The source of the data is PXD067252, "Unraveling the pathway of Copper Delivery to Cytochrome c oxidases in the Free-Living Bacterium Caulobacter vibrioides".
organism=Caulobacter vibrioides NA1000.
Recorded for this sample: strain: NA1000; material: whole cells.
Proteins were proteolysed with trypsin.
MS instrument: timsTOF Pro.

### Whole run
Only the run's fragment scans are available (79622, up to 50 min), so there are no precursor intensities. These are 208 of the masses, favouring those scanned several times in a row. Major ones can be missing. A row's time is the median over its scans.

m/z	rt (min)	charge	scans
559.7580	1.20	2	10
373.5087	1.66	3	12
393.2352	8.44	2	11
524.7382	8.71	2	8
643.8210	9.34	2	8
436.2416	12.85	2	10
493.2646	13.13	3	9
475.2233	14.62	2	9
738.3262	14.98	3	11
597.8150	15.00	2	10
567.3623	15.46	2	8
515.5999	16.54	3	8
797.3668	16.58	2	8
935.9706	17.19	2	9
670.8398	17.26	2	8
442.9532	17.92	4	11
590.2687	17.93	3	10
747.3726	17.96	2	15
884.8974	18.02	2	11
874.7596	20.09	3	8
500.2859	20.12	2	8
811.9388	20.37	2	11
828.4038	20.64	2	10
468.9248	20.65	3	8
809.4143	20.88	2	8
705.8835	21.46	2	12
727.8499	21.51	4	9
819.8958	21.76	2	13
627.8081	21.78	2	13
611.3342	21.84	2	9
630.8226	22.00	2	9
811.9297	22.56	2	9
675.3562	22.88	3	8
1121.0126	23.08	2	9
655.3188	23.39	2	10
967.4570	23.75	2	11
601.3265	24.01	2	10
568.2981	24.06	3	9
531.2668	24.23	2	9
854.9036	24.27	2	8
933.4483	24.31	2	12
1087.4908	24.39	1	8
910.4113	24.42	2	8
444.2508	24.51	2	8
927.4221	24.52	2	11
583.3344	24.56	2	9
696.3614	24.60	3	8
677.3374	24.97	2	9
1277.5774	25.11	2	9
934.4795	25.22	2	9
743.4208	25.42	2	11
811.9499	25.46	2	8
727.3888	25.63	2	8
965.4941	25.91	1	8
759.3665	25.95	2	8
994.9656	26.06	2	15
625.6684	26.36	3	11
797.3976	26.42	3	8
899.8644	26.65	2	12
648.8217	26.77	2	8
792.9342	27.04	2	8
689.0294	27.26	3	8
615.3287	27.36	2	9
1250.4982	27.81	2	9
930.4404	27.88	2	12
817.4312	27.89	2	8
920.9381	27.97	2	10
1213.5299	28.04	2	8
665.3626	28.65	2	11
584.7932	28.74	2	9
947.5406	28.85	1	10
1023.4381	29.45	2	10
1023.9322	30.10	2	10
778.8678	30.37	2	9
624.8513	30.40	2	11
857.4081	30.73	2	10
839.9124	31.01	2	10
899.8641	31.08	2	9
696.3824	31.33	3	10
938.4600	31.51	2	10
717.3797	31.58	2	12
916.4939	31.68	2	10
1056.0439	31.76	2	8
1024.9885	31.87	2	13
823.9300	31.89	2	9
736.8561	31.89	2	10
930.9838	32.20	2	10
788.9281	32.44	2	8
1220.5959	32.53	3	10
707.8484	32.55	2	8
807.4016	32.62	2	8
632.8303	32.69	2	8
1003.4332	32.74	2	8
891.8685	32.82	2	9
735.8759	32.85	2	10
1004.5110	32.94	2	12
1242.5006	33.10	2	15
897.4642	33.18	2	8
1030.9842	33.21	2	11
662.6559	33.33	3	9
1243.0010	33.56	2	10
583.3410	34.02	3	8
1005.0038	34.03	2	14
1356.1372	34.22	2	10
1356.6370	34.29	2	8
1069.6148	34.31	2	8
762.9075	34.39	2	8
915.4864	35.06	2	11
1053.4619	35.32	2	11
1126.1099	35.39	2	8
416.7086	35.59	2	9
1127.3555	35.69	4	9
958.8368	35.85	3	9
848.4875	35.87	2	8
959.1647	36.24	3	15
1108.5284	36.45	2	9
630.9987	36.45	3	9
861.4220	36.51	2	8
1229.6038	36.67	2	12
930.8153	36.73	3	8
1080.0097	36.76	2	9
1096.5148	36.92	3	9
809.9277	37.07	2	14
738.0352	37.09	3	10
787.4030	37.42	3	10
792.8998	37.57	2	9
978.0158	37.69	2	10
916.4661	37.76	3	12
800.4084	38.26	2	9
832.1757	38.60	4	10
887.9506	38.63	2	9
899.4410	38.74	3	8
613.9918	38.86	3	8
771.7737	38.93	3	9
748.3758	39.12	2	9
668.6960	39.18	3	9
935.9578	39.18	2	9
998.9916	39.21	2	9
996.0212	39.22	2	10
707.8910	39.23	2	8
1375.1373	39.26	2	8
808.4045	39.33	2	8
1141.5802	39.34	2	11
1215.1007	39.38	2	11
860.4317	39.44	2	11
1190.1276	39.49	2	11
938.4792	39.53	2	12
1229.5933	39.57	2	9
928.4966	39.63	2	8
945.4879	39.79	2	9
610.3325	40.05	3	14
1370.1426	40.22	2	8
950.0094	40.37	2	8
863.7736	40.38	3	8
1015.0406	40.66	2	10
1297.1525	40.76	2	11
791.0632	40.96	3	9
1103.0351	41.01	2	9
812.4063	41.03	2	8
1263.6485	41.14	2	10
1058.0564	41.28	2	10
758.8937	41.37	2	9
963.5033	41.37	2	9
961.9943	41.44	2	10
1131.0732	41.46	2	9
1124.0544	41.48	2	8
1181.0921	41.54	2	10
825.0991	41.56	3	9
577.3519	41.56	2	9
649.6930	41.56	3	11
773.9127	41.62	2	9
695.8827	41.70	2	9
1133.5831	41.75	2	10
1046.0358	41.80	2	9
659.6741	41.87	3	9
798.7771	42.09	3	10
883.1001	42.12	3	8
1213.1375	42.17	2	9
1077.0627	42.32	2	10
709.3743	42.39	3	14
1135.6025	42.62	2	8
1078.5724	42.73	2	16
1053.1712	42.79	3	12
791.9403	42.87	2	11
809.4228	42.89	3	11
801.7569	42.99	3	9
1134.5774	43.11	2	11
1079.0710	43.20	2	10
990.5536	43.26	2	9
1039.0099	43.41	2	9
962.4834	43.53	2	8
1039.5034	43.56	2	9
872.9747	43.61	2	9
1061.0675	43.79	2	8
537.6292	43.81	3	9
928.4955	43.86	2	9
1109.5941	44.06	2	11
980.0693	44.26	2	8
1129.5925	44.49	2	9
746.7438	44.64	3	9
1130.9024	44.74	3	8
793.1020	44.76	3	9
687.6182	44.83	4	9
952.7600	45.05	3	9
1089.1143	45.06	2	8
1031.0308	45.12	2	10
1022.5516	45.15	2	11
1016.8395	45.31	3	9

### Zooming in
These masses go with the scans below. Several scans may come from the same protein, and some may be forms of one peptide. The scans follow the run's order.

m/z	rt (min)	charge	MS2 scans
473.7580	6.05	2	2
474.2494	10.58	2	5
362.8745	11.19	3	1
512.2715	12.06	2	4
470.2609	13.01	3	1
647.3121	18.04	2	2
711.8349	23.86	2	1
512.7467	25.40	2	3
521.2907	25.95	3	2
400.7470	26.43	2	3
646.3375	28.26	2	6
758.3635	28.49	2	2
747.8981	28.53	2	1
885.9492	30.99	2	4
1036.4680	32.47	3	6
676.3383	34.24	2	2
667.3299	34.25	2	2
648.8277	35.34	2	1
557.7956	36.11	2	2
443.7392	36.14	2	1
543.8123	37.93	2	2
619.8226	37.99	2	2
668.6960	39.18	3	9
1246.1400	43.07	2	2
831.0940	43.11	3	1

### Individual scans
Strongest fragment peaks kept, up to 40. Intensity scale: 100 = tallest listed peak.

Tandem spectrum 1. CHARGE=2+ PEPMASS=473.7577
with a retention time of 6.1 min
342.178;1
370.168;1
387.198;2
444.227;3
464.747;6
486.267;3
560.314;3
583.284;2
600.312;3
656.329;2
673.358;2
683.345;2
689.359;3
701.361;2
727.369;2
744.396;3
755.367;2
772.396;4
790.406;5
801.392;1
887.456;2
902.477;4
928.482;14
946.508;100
Likeliest peptide: RTEVNTAR
P(correct): 99%
Source protein: Small ribosomal subunit protein bS20 (rpsT, B8GWW4)
Peaks accounted for: 560.314 (y5); 689.359 (y6); 790.406 (y7); 387.198 (b3); 486.267 (b4); 600.312 (b5); 701.361 (b6); 772.396 (b7); 370.168 (b3-NH3); 583.284 (b5-NH3); 683.345 (b6-H2O); 342.178 (b6-H2O++); 755.367 (b7-NH3); 744.396 (a7); 464.747 (parent-H2O++); 946.508 (parent)

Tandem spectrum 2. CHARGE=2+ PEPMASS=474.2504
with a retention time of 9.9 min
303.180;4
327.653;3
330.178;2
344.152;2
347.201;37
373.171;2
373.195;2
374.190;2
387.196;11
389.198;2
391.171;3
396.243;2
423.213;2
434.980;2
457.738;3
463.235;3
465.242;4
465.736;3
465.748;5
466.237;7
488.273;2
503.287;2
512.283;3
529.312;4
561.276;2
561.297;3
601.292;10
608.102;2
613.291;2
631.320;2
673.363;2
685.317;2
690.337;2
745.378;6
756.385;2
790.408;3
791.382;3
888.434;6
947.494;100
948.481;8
Relative to scan 1, the neutral mass is about 0.99 Da heavier. Recurring here: that scan's b3. Moved by the same mass: scan 1's b5 to 601.292, y5 to 561.297, y6 to 690.337, y7 to 791.382.
Likeliest peptide: RTEVN(+0.98)TAR
P(correct): 95%
Source protein: Small ribosomal subunit protein bS20 (rpsT, B8GWW4)
Peaks accounted for: 347.201 (y3); 561.297 (y5); 690.337 (y6); 791.382 (y7); 387.196 (b3); 601.292 (b5); 330.178 (y3-NH3); 685.317 (b6-NH3); 465.242 (parent-H2O++); 465.736 (parent-NH3++)

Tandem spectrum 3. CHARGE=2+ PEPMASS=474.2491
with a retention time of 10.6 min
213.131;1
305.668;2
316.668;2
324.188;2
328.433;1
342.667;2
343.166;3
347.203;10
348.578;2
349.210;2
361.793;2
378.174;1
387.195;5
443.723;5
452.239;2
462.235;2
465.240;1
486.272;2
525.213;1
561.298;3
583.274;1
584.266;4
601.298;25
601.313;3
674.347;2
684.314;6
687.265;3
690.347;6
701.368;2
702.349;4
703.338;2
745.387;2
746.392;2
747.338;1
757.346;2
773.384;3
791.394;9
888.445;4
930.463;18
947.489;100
The same precursor as scan 2. Shared peaks include scan 2's b3, b5, y3, y5, y6 and y7.
Likeliest peptide: RTEVN(+0.98)TAR
P(correct): 99%
Source protein: Small ribosomal subunit protein bS20 (rpsT, B8GWW4)
Peaks accounted for: 347.203 (y3); 462.235 (y4); 561.298 (y5); 690.347 (y6); 791.394 (y7); 387.195 (b3); 486.272 (b4); 601.298 (b5); 702.349 (b6); 773.384 (b7); 584.266 (b5-NH3); 342.667 (b6-H2O++); 343.166 (b6-NH3++); 674.347 (a6); 745.387 (a7); 465.240 (parent-H2O++)

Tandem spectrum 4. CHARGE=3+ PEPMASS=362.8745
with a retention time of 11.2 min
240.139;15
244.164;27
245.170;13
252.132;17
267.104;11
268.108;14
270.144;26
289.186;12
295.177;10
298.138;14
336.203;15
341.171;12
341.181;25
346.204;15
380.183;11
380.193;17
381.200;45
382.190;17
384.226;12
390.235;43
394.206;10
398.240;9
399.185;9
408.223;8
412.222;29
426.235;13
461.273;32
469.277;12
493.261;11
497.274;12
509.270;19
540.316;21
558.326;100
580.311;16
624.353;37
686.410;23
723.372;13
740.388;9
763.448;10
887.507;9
Likeliest peptide: LYPLAGLDPK
P(correct): 55%
Source protein: DUF885 domain-containing protein (CCNA_03382, A0A0H3CCY9), if the peptide is right
Peaks accounted for: 244.164 (y2); 558.326 (b5); 341.181 (y3-H2O); 469.277 (b4-H2O); 540.316 (b5-H2O)

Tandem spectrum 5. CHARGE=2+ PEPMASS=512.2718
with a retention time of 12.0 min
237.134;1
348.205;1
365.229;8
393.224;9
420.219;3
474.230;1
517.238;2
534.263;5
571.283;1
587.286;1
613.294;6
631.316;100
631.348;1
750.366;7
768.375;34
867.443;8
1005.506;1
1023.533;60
Likeliest peptide: GVVHPNTGSR
P(correct): 99%
Source protein: Small ribosomal subunit protein bS20 (rpsT, B8GWW4)
Peaks accounted for: 420.219 (y4); 534.263 (y5); 631.316 (y6); 768.375 (y7); 867.443 (y8); 393.224 (b4); 517.238 (y5-NH3); 750.366 (y7-H2O); 365.229 (a4); 1023.533 (parent); 237.134 (int. VH)

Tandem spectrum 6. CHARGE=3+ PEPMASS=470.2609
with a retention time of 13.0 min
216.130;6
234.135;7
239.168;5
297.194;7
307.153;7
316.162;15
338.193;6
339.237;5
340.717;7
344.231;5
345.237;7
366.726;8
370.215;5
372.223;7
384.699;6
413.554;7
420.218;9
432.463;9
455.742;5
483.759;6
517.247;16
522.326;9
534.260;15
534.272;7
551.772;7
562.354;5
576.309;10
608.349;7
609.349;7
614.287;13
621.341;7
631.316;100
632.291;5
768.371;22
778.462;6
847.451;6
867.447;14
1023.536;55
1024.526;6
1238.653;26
Compared with scan 5, this peptide measures about 385.23 Da heavier. Recurring here: scan 5's y4, y5, y6, y7 and y8. Shifted by that mass: scan 5's b4 to 778.462 (b8 here).
Likeliest peptide: AVSKGVVHPNTGSR
P(correct): 99%
Source protein: Small ribosomal subunit protein bS20 (rpsT, B8GWW4)
Peaks accounted for: 420.218 (y4); 534.260 (y5); 631.316 (y6); 316.162 (y6++); 768.371 (y7); 867.447 (y8); 483.759 (y9++); 1023.536 (y10); 576.309 (y11++); 1238.653 (y12); 778.462 (b8); 517.247 (y5-NH3); 614.287 (y6-NH3); 307.153 (y6-H2O++); 372.223 (int. VSKG)

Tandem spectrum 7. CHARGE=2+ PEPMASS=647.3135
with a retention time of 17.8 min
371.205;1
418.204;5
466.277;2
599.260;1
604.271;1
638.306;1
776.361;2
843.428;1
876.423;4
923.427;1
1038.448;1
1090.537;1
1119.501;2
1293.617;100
Likeliest peptide: VRDFATADGADR
P(correct): 99%
Source protein: Holliday junction branch migration complex subunit RuvB (ruvB, B8H454)
Peaks accounted for: 418.204 (y4); 604.271 (y6); 776.361 (y8); 923.427 (y9); 1038.448 (y10); 371.205 (b3); 876.423 (b8); 1119.501 (b11); 638.306 (parent-H2O++); 1293.617 (parent)

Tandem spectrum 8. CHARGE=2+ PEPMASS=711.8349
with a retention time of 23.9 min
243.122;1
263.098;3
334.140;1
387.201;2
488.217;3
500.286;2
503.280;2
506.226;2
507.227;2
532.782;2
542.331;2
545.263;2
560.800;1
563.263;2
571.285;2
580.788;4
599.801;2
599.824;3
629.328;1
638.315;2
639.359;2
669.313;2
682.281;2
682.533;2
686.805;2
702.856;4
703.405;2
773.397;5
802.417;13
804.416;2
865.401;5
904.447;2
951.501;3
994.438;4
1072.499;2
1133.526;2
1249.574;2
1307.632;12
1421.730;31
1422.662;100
Likeliest peptide: DFATADGADRIDR
P(correct): 99%
Source protein: Holliday junction branch migration complex subunit RuvB (ruvB, B8H454)
Peaks accounted for: 802.417 (y7); 545.263 (y10++); 580.788 (y11++); 1307.632 (y12); 263.098 (b2); 334.140 (b3); 506.226 (b5); 1133.526 (b11); 1072.499 (y10-NH3); 488.217 (b5-H2O); 1422.662 (parent)

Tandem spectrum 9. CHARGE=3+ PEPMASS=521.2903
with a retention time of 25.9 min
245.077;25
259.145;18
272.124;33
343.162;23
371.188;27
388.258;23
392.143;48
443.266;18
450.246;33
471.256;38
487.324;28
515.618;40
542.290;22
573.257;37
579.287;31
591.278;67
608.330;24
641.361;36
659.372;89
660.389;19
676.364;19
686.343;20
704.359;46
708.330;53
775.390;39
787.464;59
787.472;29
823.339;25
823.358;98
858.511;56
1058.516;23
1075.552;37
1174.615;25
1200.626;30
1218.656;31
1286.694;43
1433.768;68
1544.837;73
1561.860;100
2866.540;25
Likeliest peptide: KFEDAIAKGDVAVAK
P(correct): 99%
Source protein: Small ribosomal subunit protein bS20 (rpsT, B8GWW4)
Peaks accounted for: 388.258 (y4); 487.324 (y5); 659.372 (y7); 787.464 (y8); 858.511 (y9); 1286.694 (y13); 1433.768 (y14); 591.278 (b5); 704.359 (b6); 775.390 (b7); 1075.552 (b10); 1174.615 (b11); 641.361 (y7-H2O); 259.145 (b2-NH3); 573.257 (b5-H2O); 686.343 (b6-H2O); 1058.516 (b10-NH3); 579.287 (b11-NH3++); 676.364 (a6); 515.618 (parent-NH3+++); 1561.860 (parent); 245.077 (int. ED); 272.124 (int. GDV); 343.162 (int. GDVA); 392.143 (int. FED)

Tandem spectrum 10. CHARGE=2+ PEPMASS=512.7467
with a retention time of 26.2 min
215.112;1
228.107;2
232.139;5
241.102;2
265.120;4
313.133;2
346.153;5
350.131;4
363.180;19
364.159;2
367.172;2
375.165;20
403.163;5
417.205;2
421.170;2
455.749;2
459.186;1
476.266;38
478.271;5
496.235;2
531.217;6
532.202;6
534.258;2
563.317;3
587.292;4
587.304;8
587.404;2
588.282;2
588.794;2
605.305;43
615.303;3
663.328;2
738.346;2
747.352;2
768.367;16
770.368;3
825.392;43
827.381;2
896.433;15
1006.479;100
Likeliest peptide: QAGYELMGR
P(correct): 99%
Source protein: Protein GrpE (grpE, B8GXP4)
Peaks accounted for: 232.139 (y2); 363.180 (y3); 476.266 (y4); 605.305 (y5); 768.367 (y6); 825.392 (y7); 896.433 (y8); 215.112 (y2-NH3); 346.153 (y3-NH3); 587.292 (y5-H2O); 588.282 (y5-NH3); 403.163 (b4-NH3); 531.217 (b5-H2O); 532.202 (b5-NH3); 350.131 (int. GYE); 421.170 (int. AGYE)

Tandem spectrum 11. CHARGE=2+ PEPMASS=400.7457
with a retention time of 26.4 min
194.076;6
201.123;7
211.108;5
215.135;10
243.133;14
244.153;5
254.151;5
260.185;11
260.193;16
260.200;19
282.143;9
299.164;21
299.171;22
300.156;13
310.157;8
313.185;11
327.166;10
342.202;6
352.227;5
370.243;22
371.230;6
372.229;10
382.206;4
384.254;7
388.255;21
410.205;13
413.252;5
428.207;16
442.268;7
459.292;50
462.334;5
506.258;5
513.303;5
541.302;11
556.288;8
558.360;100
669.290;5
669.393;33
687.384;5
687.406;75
Likeliest peptide: LEVAQLK
P(correct): 99%
Source protein: Protein GrpE (grpE, B8GXP4)
Peaks accounted for: 260.200 (y2); 388.255 (y3); 459.292 (y4); 558.360 (y5); 687.406 (y6); 243.133 (b2); 342.202 (b3); 541.302 (b5); 370.243 (y3-H2O); 371.230 (y3-NH3); 442.268 (y4-NH3); 669.393 (y6-H2O); 513.303 (a5); 282.143 (int. EVA-H2O); 299.171 (int. VAQ); 300.156 (int. EVA); 313.185 (int. AQL)

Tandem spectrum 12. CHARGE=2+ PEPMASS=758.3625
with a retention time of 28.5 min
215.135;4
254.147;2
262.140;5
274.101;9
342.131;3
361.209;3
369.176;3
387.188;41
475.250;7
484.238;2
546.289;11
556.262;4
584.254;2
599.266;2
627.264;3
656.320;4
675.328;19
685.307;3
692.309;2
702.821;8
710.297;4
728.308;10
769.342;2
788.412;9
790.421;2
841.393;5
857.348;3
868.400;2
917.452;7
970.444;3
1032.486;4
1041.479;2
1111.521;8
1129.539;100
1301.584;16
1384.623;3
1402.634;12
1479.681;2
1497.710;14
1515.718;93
Likeliest peptide: LTGDPDEIEANVDK
P(correct): 99%
Source protein: Alkylphosphonate utilization operon protein PhnA (CCNA_03100, A0A0H3CBE6)
Peaks accounted for: 262.140 (y2); 361.209 (y3); 475.250 (y4); 546.289 (y5); 675.328 (y6); 788.412 (y7); 917.452 (y8); 1032.486 (y9); 1129.539 (y10); 1301.584 (y12); 1402.634 (y13); 215.135 (b2); 387.188 (b4); 484.238 (b5); 599.266 (b6); 728.308 (b7); 841.393 (b8); 970.444 (b9); 1041.479 (b10); 1111.521 (y10-H2O); 556.262 (y10-H2O++); 1384.623 (y13-H2O); 254.147 (b3-H2O); 369.176 (b4-H2O); 710.297 (b7-H2O); 1515.718 (parent); 342.131 (int. PDE); 584.254 (int. PDEIE)

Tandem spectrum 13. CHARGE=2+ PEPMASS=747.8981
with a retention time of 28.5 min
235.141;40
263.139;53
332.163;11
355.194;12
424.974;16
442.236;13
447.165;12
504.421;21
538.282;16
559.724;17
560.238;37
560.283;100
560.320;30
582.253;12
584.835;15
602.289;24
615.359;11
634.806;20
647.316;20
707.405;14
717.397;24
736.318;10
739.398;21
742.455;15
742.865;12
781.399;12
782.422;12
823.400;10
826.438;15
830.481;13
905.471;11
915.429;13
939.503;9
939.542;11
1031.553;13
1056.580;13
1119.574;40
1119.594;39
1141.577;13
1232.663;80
Likeliest peptide: YVIPTDKVDAVM(+15.99)K
P(correct): 90%
Source protein: DUF885 domain-containing protein (CCNA_03382, A0A0H3CCY9)
Peaks accounted for: 1119.574 (y10); 560.283 (y10++); 1232.663 (y11); 263.139 (b2); 1031.553 (b9); 235.141 (a2); 739.398 (parent-NH3++)

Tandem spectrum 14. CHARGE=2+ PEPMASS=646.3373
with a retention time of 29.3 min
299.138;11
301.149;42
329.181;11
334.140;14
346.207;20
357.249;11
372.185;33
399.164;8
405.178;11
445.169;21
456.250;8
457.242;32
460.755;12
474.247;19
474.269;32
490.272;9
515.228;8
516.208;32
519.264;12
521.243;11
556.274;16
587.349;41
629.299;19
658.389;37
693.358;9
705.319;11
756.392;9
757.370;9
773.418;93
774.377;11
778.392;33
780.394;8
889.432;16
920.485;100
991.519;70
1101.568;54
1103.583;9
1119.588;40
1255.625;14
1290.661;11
Likeliest peptide: TAQAFDALQQAK
P(correct): 99%
Source protein: DUF885 domain-containing protein (CCNA_03382, A0A0H3CCY9)
Peaks accounted for: 346.207 (y3); 474.269 (y4); 587.349 (y5); 658.389 (y6); 773.418 (y7); 920.485 (y8); 991.519 (y9); 1119.588 (y10); 301.149 (b3); 372.185 (b4); 519.264 (b5); 705.319 (b7); 329.181 (y3-NH3); 457.242 (y4-NH3); 756.392 (y7-NH3); 1101.568 (y10-H2O); 334.140 (int. AFD); 405.178 (int. AFDA)

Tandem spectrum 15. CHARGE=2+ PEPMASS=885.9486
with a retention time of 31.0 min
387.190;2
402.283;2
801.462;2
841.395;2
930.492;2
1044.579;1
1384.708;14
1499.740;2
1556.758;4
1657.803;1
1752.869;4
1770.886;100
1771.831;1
Against scan 12, this peptide measures about 255.17 Da heavier. The peaks in common include scan 12's b4 and b8. Shifted by that mass: scan 12's y5 to 801.462 (y7 here), y10 to 1384.708 (y12 here), y12 to 1556.758 (y14 here), y13 to 1657.803 (y15 here).
Likeliest peptide: LTGDPDEIEANVDKVR
P(correct): 90%
Source protein: Alkylphosphonate utilization operon protein PhnA (CCNA_03100, A0A0H3CBE6)
Peaks accounted for: 402.283 (y3); 801.462 (y7); 1384.708 (y12); 1499.740 (y13); 1556.758 (y14); 1657.803 (y15); 387.190 (b4); 841.395 (b8); 1770.886 (parent)

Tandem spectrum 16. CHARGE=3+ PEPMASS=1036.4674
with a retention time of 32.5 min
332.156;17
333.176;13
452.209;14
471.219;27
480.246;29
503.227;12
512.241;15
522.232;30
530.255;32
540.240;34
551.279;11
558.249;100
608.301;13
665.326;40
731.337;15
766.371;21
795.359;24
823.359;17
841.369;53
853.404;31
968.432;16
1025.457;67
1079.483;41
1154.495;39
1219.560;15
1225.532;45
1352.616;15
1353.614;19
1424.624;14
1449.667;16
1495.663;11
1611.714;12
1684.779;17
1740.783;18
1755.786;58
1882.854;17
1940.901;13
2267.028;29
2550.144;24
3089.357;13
Likeliest peptide: GSTGPASPDAPAASANPYAGAAAEGDSTGGAFDAK
P(correct): 99%
Source protein: Protein GrpE (grpE, B8GXP4)
Peaks accounted for: 333.176 (y3); 480.246 (y4); 551.279 (y5); 608.301 (y6); 665.326 (y7); 766.371 (y8); 853.404 (y9); 968.432 (y10); 1025.457 (y11); 1154.495 (y12); 1225.532 (y13); 1424.624 (y16); 1495.663 (y17); 1755.786 (y19); 2267.028 (y25); 2550.144 (y28); 471.219 (b6); 558.249 (b7); 841.369 (b10); 1352.616 (b16); 1449.667 (b17); 1740.783 (b20); 1882.854 (b22); 540.240 (b7-H2O); 823.359 (b10-H2O); 530.255 (a7); 1353.614 (b16 iso1)

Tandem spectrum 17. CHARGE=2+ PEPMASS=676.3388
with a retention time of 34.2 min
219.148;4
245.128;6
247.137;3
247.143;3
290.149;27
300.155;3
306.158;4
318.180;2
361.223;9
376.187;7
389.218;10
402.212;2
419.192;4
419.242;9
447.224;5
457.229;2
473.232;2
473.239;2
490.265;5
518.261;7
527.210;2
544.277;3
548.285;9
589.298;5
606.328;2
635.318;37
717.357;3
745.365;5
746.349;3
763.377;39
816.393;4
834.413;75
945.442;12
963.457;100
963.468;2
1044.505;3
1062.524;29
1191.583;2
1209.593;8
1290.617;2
Likeliest peptide: AAFVEAQSELMR
P(correct): 99%
Source protein: Small ribosomal subunit protein bS20 (rpsT, B8GWW4)
Peaks accounted for: 306.158 (y2); 419.242 (y3); 548.285 (y4); 635.318 (y5); 763.377 (y6); 834.413 (y7); 963.457 (y8); 1062.524 (y9); 1209.593 (y10); 290.149 (b3); 389.218 (b4); 518.261 (b5); 589.298 (b6); 717.357 (b7); 745.365 (y6-H2O); 746.349 (y6-NH3); 945.442 (y8-H2O); 1044.505 (y9-H2O); 1191.583 (y10-H2O); 361.223 (a4); 490.265 (a5); 219.148 (int. FV-CO); 247.143 (int. FV); 300.155 (int. VEA); 318.180 (int. AFV); 376.187 (int. FVE); 447.224 (int. AFVE)

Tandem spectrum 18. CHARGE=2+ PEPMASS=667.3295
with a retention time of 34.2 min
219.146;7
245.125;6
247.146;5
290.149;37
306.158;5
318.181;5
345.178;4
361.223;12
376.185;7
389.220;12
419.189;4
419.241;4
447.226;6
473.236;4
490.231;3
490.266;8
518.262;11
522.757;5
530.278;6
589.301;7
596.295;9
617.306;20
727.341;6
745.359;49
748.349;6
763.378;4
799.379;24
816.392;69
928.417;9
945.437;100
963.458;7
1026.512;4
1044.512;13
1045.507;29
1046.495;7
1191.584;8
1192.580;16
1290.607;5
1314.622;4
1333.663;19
Compared with scan 17, the neutral mass is about 18.02 Da lighter. Shared peaks include that scan's b3, b4, b5, b6, y2 and y3. Moved by the same mass: scan 17's y4 to 530.278, y5 to 617.306, y6 to 745.359, y7 to 816.392, y8 to 945.437.
Likeliest peptide: AAFVEAQSE(-18.01)LMR
P(correct): 60%
Next best: AAFVEAQS(-18.01)ELMR (prob. 30%)
Source protein: Small ribosomal subunit protein bS20 (rpsT, B8GWW4)
Peaks accounted for under the best match: 306.158 (y2); 419.241 (y3); 530.278 (y4); 617.306 (y5); 745.359 (y6); 816.392 (y7); 945.437 (y8); 473.236 (y8++); 1044.512 (y9); 522.757 (y9++); 1191.584 (y10); 596.295 (y10++); 290.149 (b3); 389.220 (b4); 518.262 (b5); 589.301 (b6); 727.341 (y6-H2O); 799.379 (y7-NH3); 928.417 (y8-NH3); 1026.512 (y9-H2O); 361.223 (a4); 490.266 (a5); 247.146 (int. FV); 318.181 (int. AFV); 376.185 (int. FVE); 447.226 (int. AFVE)

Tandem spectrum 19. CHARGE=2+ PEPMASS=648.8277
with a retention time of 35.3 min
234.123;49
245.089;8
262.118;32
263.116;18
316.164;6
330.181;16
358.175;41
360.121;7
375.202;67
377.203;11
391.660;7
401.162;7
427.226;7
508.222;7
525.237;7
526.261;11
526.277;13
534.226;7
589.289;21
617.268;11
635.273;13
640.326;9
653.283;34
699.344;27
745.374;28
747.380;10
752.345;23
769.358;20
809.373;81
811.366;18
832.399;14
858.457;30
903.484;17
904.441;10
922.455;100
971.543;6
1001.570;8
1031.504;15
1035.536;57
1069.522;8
Likeliest peptide: NFIIGVEM(+15.99)TEK
P(correct): 99%
Source protein: Protein GrpE (grpE, B8GXP4)
Peaks accounted for: 377.203 (y3); 653.283 (y5); 752.345 (y6); 809.373 (y7); 922.455 (y8); 1035.536 (y9); 262.118 (b2); 375.202 (b3); 635.273 (y5-H2O); 745.374 (y7-CH4SO); 858.457 (y8-CH4SO); 904.441 (y8-H2O); 971.543 (y9-CH4SO); 245.089 (b2-NH3); 358.175 (b3-NH3); 234.123 (a2)

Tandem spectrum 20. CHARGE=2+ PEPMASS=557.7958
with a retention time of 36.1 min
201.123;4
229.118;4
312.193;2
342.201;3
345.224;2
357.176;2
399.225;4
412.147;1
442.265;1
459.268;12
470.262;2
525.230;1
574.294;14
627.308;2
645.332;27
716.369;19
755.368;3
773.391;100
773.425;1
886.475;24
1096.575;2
Likeliest peptide: DLLGAADNLGR
P(correct): 99%
Source protein: Protein GrpE (grpE, B8GXP4)
Peaks accounted for: 345.224 (y3); 459.268 (y4); 574.294 (y5); 645.332 (y6); 716.369 (y7); 773.391 (y8); 886.475 (y9); 229.118 (b2); 342.201 (b3); 399.225 (b4); 470.262 (b5); 201.123 (a2); 442.265 (a5)

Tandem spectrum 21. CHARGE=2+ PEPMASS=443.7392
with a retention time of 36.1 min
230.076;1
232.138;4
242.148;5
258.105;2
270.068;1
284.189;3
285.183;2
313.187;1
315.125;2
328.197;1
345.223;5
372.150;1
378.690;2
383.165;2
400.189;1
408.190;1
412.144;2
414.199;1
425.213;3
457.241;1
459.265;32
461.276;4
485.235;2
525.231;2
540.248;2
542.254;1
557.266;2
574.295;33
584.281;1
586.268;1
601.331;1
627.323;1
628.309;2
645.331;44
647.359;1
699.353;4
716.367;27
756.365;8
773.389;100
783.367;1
Compared with scan 20, the neutral mass is about 228.11 Da lighter. Recurring here: scan 20's y3, y4, y5, y6, y7 and y8. Shifted by that mass: scan 20's b5 to 242.148 (b3 here).
Likeliest peptide: LGAADNLGR
P(correct): 99%
Source protein: Protein GrpE (grpE, B8GXP4)
Peaks accounted for: 232.138 (y2); 345.223 (y3); 459.265 (y4); 574.295 (y5); 645.331 (y6); 716.367 (y7); 773.389 (y8); 242.148 (b3); 313.187 (b4); 542.254 (b6); 328.197 (y3-NH3); 557.266 (y5-NH3); 627.323 (y6-H2O); 628.309 (y6-NH3); 756.365 (y8-NH3); 378.690 (y8-NH3++); 525.231 (b6-NH3); 230.076 (int. DN); 372.150 (int. AADN); 414.199 (int. ADNL)

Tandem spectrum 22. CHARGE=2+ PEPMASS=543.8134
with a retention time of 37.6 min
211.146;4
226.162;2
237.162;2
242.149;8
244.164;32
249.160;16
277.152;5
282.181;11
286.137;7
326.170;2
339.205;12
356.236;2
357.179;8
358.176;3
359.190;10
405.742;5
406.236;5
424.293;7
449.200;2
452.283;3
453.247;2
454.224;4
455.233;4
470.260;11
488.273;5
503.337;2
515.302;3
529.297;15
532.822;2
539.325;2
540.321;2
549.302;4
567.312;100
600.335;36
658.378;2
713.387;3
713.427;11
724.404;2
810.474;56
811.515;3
Likeliest peptide: LYPLAGLDPK
P(correct): 99%
Source protein: DUF885 domain-containing protein (CCNA_03382, A0A0H3CCY9)
Peaks accounted for: 244.164 (y2); 359.190 (y3); 529.297 (y5); 600.335 (y6); 713.427 (y7); 810.474 (y8); 405.742 (y8++); 277.152 (b2); 540.321 (b5-H2O); 249.160 (a2); 211.146 (int. PL); 242.149 (int. LAG); 282.181 (int. PLA); 326.170 (int. LDP); 339.205 (int. PLAG); 357.179 (int. AGLD); 452.283 (int. PLAGL); 567.312 (int. PLAGLD)

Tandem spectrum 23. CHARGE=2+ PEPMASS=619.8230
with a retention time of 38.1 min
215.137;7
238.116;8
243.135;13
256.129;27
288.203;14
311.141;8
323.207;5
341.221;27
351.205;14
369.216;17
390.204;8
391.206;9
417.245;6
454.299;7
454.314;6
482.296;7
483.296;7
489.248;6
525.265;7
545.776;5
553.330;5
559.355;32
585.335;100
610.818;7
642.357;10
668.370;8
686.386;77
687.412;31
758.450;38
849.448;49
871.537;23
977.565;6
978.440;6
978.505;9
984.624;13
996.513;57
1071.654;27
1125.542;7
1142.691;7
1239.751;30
Likeliest peptide: LEFYTPAELR
P(correct): 99%
Source protein: Holliday junction branch migration complex subunit RuvB (ruvB, B8H454)
Peaks accounted for: 288.203 (y2); 417.245 (y3); 585.335 (y5); 686.386 (y6); 849.448 (y7); 996.513 (y8); 1125.542 (y9); 243.135 (b2); 390.204 (b3); 668.370 (y6-H2O); 978.505 (y8-H2O); 215.137 (a2); 610.818 (parent-H2O++); 311.141 (int. FY)

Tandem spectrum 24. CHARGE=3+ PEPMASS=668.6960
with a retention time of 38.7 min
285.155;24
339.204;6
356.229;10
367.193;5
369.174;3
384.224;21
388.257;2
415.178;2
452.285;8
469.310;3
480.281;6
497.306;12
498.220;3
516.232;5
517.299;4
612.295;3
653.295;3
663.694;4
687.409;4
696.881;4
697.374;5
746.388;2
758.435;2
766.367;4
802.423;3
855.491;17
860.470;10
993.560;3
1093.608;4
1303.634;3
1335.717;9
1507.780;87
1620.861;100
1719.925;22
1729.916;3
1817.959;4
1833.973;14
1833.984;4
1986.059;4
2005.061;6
Likeliest peptide: unidentified
Several fragments fit a peptide of similar m/z: GLNVLNGELTHPAVAEALGK (3+), giving 285.155 (b3); 384.224 (b4); 388.257 (y4); 497.306 (b5); 517.299 (y5); 758.435 (y8); 855.491 (y9); 1093.608 (y11)

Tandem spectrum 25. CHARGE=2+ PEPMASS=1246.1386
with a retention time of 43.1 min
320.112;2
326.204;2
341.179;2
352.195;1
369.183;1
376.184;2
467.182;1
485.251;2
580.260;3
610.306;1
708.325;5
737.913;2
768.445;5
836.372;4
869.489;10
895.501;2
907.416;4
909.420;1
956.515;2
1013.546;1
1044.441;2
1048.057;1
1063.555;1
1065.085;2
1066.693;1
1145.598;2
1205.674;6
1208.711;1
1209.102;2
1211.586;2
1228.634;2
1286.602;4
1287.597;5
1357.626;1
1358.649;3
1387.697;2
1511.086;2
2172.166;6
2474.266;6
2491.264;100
Likeliest peptide: AYLHLGLTPPAAPPGQAQGALFDEG
P(correct): 90%
Source protein: Holliday junction branch migration complex subunit RuvB (ruvB, B8H454)
Peaks accounted for: 320.112 (y3); 467.182 (y4); 580.260 (y5); 708.325 (y7); 836.372 (y8); 907.416 (y9); 1286.602 (y13); 1357.626 (y14); 485.251 (b4); 768.445 (b7); 869.489 (b8); 1205.674 (b12); 956.515 (b20++); 2172.166 (b22); 1063.555 (y22-H2O++); 2491.264 (parent); 1287.597 (y13 iso1)

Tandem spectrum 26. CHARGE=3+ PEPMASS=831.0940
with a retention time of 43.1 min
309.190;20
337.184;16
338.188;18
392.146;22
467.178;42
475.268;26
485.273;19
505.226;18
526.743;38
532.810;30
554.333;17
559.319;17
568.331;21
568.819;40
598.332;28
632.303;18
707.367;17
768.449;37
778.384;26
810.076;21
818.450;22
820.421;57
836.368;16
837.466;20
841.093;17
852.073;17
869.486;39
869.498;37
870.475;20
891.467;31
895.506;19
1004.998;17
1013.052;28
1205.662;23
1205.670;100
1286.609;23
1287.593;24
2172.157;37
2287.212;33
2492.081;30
The same neutral mass as scan 25, at another charge and at about the same time. The peaks in common include scan 25's b7, b8, b12, b22, y4, y8 and y13.
Likeliest peptide: AYLHLGLTPPAAPPGQAQGALFDEG
P(correct): 90%
Source protein: Holliday junction branch migration complex subunit RuvB (ruvB, B8H454)
Peaks accounted for: 467.178 (y4); 836.368 (y8); 1286.609 (y13); 598.332 (b5); 768.449 (b7); 869.486 (b8); 1205.670 (b12); 1013.052 (b21++); 2172.157 (b22); 2287.212 (b23); 392.146 (int. FDE)

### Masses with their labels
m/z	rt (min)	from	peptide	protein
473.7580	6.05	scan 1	RTEVNTAR	rpsT
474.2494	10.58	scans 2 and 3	RTEVN(+0.98)TAR	rpsT
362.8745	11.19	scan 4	LYPLAGLDPK (uncertain)	DUF885 domain-containing protein (A0A0H3CCY9), if the peptide is right
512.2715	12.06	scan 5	GVVHPNTGSR	rpsT
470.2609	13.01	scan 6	AVSKGVVHPNTGSR	rpsT
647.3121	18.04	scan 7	VRDFATADGADR	ruvB
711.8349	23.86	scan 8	DFATADGADRIDR	ruvB
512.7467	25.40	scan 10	QAGYELMGR	grpE
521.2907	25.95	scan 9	KFEDAIAKGDVAVAK	rpsT
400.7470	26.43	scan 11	LEVAQLK	grpE
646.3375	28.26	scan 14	TAQAFDALQQAK	DUF885 domain-containing protein (A0A0H3CCY9)
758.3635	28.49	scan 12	LTGDPDEIEANVDK	Alkylphosphonate utilization operon protein PhnA (A0A0H3CBE6)
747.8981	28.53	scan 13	YVIPTDKVDAVM(+15.99)K	DUF885 domain-containing protein (A0A0H3CCY9)
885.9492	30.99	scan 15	LTGDPDEIEANVDKVR	Alkylphosphonate utilization operon protein PhnA (A0A0H3CBE6)
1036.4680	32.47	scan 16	GSTGPASPDAPAASANPYAGAAAEGDSTGGAFDAK	grpE
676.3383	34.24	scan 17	AAFVEAQSELMR	rpsT
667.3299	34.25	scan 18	AAFVEAQSE(-18.01)LMR (site uncertain)	rpsT
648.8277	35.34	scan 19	NFIIGVEM(+15.99)TEK	grpE
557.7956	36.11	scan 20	DLLGAADNLGR	grpE
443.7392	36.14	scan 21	LGAADNLGR	grpE
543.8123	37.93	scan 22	LYPLAGLDPK	DUF885 domain-containing protein (A0A0H3CCY9)
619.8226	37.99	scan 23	LEFYTPAELR	ruvB
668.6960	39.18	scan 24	no label	-
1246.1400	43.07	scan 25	AYLHLGLTPPAAPPGQAQGALFDEG	ruvB
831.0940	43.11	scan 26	AYLHLGLTPPAAPPGQAQGALFDEG	ruvB

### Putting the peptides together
- Scans 1, 2, 3, 5, 6, 9, 17 and 18: 5 peptides of Small ribosomal subunit protein bS20 (rpsT, B8GWW4). These scans cover residues 17-24 and 34-74 of its 91 residues.
- Scans 7, 8, 23, 25 and 26: 4 peptides of Holliday junction branch migration complex subunit RuvB (ruvB, B8H454). These scans cover residues 179-188, 228-242 and 322-346 of its 346 residues.
- Scans 10, 11, 16, 19, 20 and 21: 6 peptides of Protein GrpE (grpE, B8GXP4). These scans cover residues 27-33, 68-78, 94-104, 152-160 and 173-207 of its 208 residues.
- Scans 12 and 15: 2 peptides of Alkylphosphonate utilization operon protein PhnA (CCNA_03100, A0A0H3CBE6). These scans cover residues 46-61 of its 73 residues.
- Scans 13, 14 and 22: 3 peptides of DUF885 domain-containing protein (CCNA_03382, A0A0H3CCY9). These scans cover residues 175-187 and 316-337 of its 433 residues. Scan 4 may belong here too.